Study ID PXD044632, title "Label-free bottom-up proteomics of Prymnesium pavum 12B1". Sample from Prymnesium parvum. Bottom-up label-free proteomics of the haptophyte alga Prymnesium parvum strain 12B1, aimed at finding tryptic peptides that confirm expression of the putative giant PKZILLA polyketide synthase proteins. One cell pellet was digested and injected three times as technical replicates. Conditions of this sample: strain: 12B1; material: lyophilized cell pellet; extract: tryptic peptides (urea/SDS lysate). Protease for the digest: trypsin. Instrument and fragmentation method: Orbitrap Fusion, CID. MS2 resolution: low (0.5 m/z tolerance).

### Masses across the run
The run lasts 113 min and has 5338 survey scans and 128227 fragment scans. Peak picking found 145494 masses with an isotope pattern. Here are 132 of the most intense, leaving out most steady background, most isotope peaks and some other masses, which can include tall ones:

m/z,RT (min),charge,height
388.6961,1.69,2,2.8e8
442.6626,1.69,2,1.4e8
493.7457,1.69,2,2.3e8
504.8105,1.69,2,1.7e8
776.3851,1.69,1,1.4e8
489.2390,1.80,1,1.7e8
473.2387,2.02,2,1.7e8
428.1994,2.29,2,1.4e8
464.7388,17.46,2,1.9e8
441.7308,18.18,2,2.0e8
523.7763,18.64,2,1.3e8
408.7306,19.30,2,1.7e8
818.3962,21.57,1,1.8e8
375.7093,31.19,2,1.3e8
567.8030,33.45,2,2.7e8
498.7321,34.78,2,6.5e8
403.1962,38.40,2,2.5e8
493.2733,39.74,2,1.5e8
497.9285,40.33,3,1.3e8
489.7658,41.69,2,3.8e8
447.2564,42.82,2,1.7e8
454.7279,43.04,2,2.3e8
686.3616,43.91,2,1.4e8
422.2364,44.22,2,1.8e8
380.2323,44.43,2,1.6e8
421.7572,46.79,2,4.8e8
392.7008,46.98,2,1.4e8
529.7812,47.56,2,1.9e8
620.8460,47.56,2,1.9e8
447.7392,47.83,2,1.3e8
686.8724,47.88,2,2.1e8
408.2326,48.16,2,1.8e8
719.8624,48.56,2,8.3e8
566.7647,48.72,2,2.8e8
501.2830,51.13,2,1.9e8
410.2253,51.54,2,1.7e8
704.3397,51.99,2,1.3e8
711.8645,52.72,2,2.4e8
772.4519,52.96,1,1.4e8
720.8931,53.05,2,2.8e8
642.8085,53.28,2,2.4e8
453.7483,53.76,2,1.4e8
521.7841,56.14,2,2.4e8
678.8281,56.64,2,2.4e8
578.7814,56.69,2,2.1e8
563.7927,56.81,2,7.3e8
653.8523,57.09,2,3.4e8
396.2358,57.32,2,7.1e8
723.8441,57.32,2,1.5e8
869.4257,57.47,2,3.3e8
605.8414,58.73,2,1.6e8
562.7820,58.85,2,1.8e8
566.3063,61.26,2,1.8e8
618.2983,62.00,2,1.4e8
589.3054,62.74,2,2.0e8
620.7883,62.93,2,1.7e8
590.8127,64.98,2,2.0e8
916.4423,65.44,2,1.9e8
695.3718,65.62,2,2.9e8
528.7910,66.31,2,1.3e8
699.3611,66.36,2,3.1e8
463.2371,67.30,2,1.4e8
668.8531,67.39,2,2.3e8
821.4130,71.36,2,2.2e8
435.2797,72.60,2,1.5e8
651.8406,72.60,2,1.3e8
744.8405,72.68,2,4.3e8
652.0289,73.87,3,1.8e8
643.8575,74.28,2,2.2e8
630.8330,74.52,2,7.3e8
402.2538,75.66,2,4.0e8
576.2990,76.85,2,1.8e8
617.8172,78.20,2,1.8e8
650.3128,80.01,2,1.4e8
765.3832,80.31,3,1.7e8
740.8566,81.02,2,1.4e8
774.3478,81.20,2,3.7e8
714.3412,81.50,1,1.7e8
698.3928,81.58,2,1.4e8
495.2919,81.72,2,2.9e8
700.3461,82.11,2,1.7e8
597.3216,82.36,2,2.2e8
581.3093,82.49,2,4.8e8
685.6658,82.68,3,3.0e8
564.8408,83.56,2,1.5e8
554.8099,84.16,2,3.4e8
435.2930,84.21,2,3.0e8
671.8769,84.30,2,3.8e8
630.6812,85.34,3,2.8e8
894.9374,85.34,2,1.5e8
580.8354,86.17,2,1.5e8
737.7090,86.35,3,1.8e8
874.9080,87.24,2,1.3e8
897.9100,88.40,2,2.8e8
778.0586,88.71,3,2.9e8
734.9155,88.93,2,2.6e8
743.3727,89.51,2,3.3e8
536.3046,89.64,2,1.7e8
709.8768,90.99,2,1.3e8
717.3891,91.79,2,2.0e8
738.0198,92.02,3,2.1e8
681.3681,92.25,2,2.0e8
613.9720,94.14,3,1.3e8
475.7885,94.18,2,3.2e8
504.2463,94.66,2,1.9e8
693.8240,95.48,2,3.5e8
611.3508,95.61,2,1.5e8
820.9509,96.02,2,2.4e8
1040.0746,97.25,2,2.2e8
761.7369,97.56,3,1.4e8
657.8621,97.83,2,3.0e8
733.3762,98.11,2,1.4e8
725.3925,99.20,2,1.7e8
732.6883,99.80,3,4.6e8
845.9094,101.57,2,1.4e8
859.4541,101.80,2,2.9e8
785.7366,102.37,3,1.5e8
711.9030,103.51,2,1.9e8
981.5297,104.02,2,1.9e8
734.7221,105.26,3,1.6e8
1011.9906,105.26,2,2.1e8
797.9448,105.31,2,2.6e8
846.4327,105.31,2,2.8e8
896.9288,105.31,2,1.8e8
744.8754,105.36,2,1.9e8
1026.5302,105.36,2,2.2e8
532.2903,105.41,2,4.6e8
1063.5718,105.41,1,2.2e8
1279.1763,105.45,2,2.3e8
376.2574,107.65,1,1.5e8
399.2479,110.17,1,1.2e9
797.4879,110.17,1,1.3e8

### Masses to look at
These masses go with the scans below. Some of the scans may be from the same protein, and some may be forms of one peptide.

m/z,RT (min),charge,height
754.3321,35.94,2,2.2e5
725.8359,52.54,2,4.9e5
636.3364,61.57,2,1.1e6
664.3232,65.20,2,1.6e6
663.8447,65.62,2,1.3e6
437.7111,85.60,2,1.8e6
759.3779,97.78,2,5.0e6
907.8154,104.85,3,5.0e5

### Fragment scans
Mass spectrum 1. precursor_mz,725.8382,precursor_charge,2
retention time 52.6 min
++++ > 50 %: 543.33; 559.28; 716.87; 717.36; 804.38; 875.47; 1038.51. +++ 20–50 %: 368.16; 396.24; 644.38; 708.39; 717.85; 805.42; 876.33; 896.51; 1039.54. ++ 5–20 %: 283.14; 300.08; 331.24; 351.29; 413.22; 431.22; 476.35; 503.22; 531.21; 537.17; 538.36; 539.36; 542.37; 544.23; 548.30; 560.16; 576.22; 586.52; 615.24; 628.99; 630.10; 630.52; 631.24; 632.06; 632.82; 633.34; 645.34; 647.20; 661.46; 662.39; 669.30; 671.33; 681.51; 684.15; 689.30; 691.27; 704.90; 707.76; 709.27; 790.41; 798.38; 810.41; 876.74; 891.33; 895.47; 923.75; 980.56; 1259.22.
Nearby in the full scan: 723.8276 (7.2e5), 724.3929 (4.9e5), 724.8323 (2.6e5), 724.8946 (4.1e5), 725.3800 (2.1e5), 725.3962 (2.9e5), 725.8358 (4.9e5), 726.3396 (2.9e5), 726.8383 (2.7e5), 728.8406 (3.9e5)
Peak annotations: y8 = 875.47, prec-H2O²⁺ = 716.87, y7 = 804.38, y9 = 1038.51, y5 = 543.33, b5-NH3 = 559.28, y6 = 644.38, y7 13C = 805.42, y8 13C = 876.33, y9 13C = 1039.54, b4-NH3 = 396.24, b8-NH3 = 891.33, b5 = 576.22, b3-NH3 = 283.14, y5 13C = 544.23, b7-NH3 = 790.41, b3 = 300.08, y3 = 331.24, y6 13C = 645.34, y11²⁺ = 633.34, b6 = 647.20, b5-NH3 13C = 560.16, b4 = 413.22, a5 = 548.30
Peptide call: QGNLYAC[Carbamidomethyl]TPDGVR
Probability: 99%
Other contenders: none
Protein: SMP-30/Gluconolactonase/LRE-like region domain-containing protein (AB1Y20_001689, A0AB34K8G5)

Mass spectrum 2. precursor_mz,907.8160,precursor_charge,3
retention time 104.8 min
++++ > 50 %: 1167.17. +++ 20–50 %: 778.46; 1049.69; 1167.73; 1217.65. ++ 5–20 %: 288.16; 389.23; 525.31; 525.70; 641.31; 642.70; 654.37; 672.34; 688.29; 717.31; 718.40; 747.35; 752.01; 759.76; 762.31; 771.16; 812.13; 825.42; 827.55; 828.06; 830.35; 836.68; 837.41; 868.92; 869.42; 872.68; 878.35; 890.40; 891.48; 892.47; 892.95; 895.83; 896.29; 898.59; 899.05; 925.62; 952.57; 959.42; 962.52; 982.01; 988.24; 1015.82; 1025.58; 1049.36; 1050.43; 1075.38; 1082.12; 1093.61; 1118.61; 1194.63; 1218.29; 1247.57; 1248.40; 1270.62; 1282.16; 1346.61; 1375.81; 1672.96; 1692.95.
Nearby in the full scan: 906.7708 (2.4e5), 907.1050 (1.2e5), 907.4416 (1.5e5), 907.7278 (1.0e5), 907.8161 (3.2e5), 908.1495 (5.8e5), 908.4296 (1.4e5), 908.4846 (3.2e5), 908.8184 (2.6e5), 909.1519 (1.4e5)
Peak annotations: y22²⁺ = 1167.17, y10 = 1049.69, y22³⁺ = 778.46, y23²⁺ = 1217.65, y10²⁺ = 525.31, y16²⁺ = 868.92, y19²⁺ = 1025.58, y15²⁺ = 825.42, y14²⁺ = 752.01, b4 = 389.23, b16-H2O²⁺ = 828.06, b16 = 1672.96, b9 = 872.68, b7-H2O = 654.37, y23³⁺ = 812.13, y6 = 641.31, y8-H2O or b16²⁺ = 837.41, y18²⁺ = 982.01, y21²⁺ = 1118.61, y13 = 1346.61, b7 = 672.34, b13²⁺ = 688.29, b3 = 288.16, b13 = 1375.81, y24²⁺ = 1282.16, y9 = 952.57, y20²⁺ = 1075.38, y20³⁺ = 717.31
Peptide call: SAETPSVSLLSFRPSLPPVDPAQTPK
Probability: 99%
Other contenders: none
Protein: SMP-30/Gluconolactonase/LRE-like region domain-containing protein (AB1Y20_001689, A0AB34K8G5)

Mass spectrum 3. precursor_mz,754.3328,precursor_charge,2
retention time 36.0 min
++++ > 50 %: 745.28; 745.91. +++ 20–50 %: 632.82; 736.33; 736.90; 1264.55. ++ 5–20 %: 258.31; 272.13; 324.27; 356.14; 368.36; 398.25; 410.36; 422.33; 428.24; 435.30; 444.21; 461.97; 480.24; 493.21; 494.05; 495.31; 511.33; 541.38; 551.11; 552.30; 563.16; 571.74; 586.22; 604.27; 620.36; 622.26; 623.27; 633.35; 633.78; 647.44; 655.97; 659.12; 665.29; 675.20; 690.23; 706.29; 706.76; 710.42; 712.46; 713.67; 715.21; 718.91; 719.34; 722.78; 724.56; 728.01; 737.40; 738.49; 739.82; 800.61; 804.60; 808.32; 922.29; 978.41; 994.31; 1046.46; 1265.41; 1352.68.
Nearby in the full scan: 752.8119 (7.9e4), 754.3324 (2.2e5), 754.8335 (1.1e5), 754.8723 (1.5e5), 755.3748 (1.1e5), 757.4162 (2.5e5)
Peak annotations: prec-H2O²⁺ = 745.28, y12²⁺ = 632.82, y12 = 1264.55, y4 = 493.21, y13²⁺ = 690.23, y7 = 808.32, y5 = 622.26, y3 = 422.33, y8 = 922.29, y12 13C = 1265.41, b4 = 428.24, y5-H2O = 604.27, b6 = 586.22
Peptide call: QDPSSANGEEAFQK
Probability: 99%
Other contenders: none
Protein: FH2 domain-containing protein (AB1Y20_021550, A0AB34JK53)

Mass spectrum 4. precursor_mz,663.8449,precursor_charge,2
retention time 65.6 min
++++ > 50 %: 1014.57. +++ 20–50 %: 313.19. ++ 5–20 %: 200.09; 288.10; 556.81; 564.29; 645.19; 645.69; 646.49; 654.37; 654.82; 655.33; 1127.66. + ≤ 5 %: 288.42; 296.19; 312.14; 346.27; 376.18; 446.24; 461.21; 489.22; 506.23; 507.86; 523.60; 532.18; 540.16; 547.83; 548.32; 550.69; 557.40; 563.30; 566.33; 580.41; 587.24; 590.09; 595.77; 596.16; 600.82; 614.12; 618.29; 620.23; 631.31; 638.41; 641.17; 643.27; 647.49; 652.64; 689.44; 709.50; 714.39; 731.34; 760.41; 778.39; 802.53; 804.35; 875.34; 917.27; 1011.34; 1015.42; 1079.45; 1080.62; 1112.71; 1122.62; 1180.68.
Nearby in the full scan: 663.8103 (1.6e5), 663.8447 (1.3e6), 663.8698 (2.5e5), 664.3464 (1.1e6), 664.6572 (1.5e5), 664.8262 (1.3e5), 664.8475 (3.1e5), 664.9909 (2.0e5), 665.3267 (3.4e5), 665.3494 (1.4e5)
Peak annotations: y9 = 1014.57, b3 = 313.19, y10 = 1127.66, prec-H2O²⁺ = 654.82, b2 = 200.09, y10²⁺ = 564.29, y9²⁺ = 507.86, y6 = 689.44, y7 = 804.35, y9 13C = 1015.42, b5-NH3 = 506.23, b6 = 638.41, y5-H2O = 557.40, y4 = 446.24
Peptide call: AQLPIDNEALDK
Probability: 99%
Other contenders: none
Protein: EF-hand domain-containing protein (AB1Y20_011443, A0AB34IPK8)

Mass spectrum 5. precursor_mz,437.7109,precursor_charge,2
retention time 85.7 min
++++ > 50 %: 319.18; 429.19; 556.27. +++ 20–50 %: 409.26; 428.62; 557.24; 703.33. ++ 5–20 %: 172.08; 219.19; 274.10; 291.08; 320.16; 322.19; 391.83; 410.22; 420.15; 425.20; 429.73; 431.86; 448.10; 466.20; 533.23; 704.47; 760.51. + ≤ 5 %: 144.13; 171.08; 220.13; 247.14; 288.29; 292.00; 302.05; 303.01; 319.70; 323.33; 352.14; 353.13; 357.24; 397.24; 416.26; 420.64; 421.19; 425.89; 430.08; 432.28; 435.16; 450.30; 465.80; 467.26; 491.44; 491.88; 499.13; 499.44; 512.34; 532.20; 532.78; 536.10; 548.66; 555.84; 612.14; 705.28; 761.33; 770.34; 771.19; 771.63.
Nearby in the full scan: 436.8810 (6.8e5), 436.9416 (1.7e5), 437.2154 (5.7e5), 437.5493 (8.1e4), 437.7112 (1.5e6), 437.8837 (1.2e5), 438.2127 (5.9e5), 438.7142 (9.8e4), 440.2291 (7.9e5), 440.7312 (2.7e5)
Peak annotations: y4 = 556.27, b3 = 319.18, prec-H2O²⁺ = 429.19, y4 13C = 557.24, y3 = 409.26, y5 = 703.33, b4 = 466.20, y2 = 322.19, y3 13C = 410.22, y5 13C = 704.47, b2 = 172.08, a3 = 291.08, b4-H2O = 448.10, b4 13C = 467.26, b3-NH3 = 302.05, a2 = 144.13, y5²⁺ = 352.14
Peptide call: NGFFSFR
Probability: 99%
Other contenders: none
Protein: alanine--glyoxylate transaminase (AB1Y20_022854, A0AB34JE10)

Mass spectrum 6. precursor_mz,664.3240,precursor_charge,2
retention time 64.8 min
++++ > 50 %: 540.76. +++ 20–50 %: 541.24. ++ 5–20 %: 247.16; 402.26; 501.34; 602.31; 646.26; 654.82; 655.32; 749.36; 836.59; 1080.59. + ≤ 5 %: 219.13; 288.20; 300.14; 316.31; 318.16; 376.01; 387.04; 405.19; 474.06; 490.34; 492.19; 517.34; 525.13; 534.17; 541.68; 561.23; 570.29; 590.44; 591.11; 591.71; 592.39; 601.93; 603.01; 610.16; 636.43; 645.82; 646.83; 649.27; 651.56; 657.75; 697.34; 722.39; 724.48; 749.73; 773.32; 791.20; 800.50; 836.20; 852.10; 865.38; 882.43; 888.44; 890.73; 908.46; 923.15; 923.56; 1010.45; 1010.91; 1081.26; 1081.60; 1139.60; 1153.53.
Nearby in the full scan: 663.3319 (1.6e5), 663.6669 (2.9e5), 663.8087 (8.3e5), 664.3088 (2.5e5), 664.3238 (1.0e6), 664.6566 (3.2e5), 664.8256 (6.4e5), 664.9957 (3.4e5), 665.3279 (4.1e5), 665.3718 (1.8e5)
Peak annotations: prec-H2O²⁺ = 655.32, y5 = 602.31, y3 = 402.26, y4 = 501.34, y6 = 749.36, y7 = 836.59, y9 = 1010.45, y8 = 923.56, b4 = 405.19, b9-H2O = 908.46, y10 = 1139.60, b3 = 318.16, b5 = 492.19, b3-H2O = 300.14, y2 = 288.20, b5-H2O = 474.06, b6-H2O = 561.23
Peptide call: STESSSFTVNLR
Probability: 99%
Other contenders: none
Protein: alanine--glyoxylate transaminase (AB1Y20_022854, A0AB34JE10)

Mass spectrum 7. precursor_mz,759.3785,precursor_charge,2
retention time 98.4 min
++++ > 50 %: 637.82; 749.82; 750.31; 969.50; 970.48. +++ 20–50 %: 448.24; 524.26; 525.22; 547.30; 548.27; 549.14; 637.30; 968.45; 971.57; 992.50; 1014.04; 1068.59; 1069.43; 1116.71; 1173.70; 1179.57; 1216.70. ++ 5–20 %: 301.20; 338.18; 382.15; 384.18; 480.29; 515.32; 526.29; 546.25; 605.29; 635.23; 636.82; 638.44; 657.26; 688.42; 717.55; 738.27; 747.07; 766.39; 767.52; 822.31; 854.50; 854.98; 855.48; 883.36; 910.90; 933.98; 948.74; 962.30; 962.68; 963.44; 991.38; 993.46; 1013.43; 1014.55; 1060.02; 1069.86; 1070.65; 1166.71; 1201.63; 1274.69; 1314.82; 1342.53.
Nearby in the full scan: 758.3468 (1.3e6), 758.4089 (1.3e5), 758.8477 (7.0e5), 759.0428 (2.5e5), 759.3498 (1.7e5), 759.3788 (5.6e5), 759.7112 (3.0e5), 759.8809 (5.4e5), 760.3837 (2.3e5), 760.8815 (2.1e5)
Peak annotations: prec-H2O²⁺ = 750.31, y13²⁺ = 637.82, y5 = 547.30, y4 = 448.24, y12 = 1173.70, y11 = 1116.71, y5 13C = 548.27, y13 = 1274.69, y7 = 717.55, b12 = 1201.63, b4-H2O = 384.18, b13 = 1314.82
Peptide call: GWTGPAC[Carbamidomethyl]AGLVMLGK
Probability: 99%
Other contenders: none
Protein: alanine--glyoxylate transaminase (AB1Y20_022854, A0AB34JE10)

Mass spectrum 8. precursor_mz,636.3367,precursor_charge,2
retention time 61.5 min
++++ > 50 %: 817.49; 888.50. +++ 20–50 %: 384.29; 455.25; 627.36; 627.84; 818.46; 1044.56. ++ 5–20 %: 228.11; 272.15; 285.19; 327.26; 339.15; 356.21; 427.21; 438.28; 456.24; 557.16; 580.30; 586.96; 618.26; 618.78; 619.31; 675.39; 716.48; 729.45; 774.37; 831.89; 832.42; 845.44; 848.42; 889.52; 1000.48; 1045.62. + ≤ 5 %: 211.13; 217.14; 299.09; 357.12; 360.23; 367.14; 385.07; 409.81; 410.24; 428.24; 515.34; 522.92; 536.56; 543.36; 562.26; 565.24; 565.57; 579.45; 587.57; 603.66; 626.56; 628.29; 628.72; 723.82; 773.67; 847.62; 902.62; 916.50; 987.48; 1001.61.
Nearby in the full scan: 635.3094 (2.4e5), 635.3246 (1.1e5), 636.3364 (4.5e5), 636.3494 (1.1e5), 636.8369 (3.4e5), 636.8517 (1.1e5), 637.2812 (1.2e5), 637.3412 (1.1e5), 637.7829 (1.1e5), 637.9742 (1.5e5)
Peak annotations: y7 = 817.49, y8 = 888.50, y7 13C = 818.46, y10 = 1044.56, b5 = 455.25, b4 = 384.29, prec-H2O²⁺ = 627.36, y8 13C = 889.52, y10 13C = 1045.62, a4 = 356.21, b2 = 228.11, b3 = 285.19, a5 = 427.21, b5 13C = 456.24, b5-NH3 = 438.28, b2-NH3 = 211.13, b4-NH3 = 367.14, y9 = 987.48
Peptide call: VQGVAPPTEAFR
Probability: 99%
Other contenders: none
Protein: SMP-30/Gluconolactonase/LRE-like region domain-containing protein (AB1Y20_001689, A0AB34K8G5)

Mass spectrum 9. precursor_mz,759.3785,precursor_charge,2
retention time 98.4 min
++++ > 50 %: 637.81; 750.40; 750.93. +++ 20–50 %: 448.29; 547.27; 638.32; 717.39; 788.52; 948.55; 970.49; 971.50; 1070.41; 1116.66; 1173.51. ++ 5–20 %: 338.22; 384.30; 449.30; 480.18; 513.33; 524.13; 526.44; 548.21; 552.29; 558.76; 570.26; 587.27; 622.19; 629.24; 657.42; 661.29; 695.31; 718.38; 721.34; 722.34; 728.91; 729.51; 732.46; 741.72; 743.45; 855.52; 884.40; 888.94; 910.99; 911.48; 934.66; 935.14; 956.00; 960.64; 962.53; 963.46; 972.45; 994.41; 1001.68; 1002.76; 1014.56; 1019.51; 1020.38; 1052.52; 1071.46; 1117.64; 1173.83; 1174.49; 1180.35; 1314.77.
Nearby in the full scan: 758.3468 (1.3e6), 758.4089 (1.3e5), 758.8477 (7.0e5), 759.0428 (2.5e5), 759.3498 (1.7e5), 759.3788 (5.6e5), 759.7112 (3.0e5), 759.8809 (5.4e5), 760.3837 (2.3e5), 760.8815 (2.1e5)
The same precursor as scan 7 and at about the same time. The peaks in common include that scan's b13, y4, y5, y7, y11, y12 and y13²⁺.
Peak annotations: prec-H2O²⁺ = 750.40, y13²⁺ = 637.81, y4 = 448.29, b10 = 971.50, y8 = 788.52, y7 = 717.39, b11 = 1070.41, y11 = 1116.66, y9 = 948.55, y5 = 547.27, y12 = 1173.51, y12²⁺ = 587.27, y11 13C = 1117.64, b11-H2O = 1052.52, y11²⁺ = 558.76, b13 = 1314.77, b10 13C = 972.45, b6 = 570.26, b4-H2O = 384.30, b6-H2O = 552.29, y7 13C = 718.38, y10 = 1019.51, y4 13C = 449.30, y10 13C = 1020.38, b11 13C = 1071.46
Peptide call: GWTGPAC[Carbamidomethyl]AGLVMLGK
Probability: 99%
Other contenders: none
Protein: alanine--glyoxylate transaminase (AB1Y20_022854, A0AB34JE10)

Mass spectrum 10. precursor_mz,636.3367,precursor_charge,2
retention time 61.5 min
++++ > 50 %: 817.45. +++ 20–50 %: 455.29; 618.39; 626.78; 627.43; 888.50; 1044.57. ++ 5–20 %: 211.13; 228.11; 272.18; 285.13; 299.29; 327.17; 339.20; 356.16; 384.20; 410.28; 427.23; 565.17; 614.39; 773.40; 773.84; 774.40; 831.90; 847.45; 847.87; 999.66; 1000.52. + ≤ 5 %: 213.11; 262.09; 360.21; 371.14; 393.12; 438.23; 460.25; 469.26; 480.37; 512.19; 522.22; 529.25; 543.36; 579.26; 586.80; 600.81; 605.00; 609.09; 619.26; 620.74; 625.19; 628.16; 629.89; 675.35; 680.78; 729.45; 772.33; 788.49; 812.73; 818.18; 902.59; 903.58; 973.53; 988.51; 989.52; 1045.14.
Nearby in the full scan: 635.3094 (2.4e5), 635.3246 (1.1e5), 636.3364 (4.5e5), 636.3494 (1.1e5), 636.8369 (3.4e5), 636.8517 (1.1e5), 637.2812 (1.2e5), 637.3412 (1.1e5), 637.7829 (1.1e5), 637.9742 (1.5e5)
The same precursor as scan 8 and at about the same time. Recurring here: scan 8's b2, b3, b4, b5, y7, y8 and y10.
Peak annotations: y7 = 817.45, y8 = 888.50, prec-H2O²⁺ = 627.43, y10 = 1044.57, b5 = 455.29, b4 = 384.20, b2 = 228.11, a4 = 356.16, a5 = 427.23, b3 = 285.13, b2-NH3 = 211.13, b5-NH3 = 438.23, y11²⁺ = 586.80, y3 = 393.12, y4 = 522.22
Peptide call: VQGVAPPTEAFR
Probability: 99%
Other contenders: none
Protein: SMP-30/Gluconolactonase/LRE-like region domain-containing protein (AB1Y20_001689, A0AB34K8G5)

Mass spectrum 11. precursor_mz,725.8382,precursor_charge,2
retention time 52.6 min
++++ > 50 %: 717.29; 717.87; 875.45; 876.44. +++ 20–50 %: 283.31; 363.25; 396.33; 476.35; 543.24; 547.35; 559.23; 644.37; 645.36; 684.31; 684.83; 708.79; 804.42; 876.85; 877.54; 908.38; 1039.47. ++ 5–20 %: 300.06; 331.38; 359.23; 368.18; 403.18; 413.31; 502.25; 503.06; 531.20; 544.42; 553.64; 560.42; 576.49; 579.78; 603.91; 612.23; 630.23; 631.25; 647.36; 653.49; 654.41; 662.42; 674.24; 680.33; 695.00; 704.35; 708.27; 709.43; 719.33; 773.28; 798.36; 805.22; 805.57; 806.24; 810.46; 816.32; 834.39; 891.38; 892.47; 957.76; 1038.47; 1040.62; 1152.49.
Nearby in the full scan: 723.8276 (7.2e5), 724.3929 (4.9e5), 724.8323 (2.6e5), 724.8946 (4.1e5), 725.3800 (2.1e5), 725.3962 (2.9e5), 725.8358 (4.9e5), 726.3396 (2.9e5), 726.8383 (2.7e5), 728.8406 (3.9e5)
Same precursor as scan 1 and at about the same time. Shared peaks include scan 1's b4, b6, y3, y5, y6, y7, y8 and y9.
Peak annotations: prec-H2O²⁺ = 717.29, y8 = 875.45, y5 = 543.24, y6 = 644.37, b8 = 908.38, y7 = 804.42, b5-NH3 = 559.23, y9 = 1038.47, y10²⁺ or b5 = 576.49, b6 = 647.36, b8-NH3 = 891.38, y5 13C = 544.42, b3 = 300.06, y3 = 331.38, b4 = 413.31
Peptide call: QGNLYAC[Carbamidomethyl]TPDGVR
Probability: 99%
Other contenders: none
Protein: SMP-30/Gluconolactonase/LRE-like region domain-containing protein (AB1Y20_001689, A0AB34K8G5)

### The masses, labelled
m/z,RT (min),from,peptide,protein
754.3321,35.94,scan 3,QDPSSANGEEAFQK,FH2 domain-containing protein (A0AB34JK53)
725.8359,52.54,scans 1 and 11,QGNLYAC[Carbamidomethyl]TPDGVR,SMP-30/Gluconolactonase/LRE-like region domain-containing protein (A0AB34K8G5)
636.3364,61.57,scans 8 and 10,VQGVAPPTEAFR,SMP-30/Gluconolactonase/LRE-like region domain-containing protein (A0AB34K8G5)
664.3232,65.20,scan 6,STESSSFTVNLR,alanine--glyoxylate transaminase (A0AB34JE10)
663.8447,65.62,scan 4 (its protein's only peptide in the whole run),AQLPIDNEALDK,EF-hand domain-containing protein (A0AB34IPK8) (rests on one peptide)
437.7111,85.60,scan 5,NGFFSFR,alanine--glyoxylate transaminase (A0AB34JE10)
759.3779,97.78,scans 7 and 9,GWTGPAC[Carbamidomethyl]AGLVMLGK,alanine--glyoxylate transaminase (A0AB34JE10)
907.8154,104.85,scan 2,SAETPSVSLLSFRPSLPPVDPAQTPK,SMP-30/Gluconolactonase/LRE-like region domain-containing protein (A0AB34K8G5)

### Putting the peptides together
- Scans 1, 2, 8, 10 and 11: 3 peptides of SMP-30/Gluconolactonase/LRE-like region domain-containing protein (AB1Y20_001689, A0AB34K8G5). These scans cover residues 38-63, 248-260 and 306-317 of its 334 residues.
- Scans 5, 6, 7 and 9: 3 peptides of alanine--glyoxylate transaminase (AB1Y20_022854, A0AB34JE10). These scans cover residues 120-126, 238-252 and 260-271 of its 415 residues.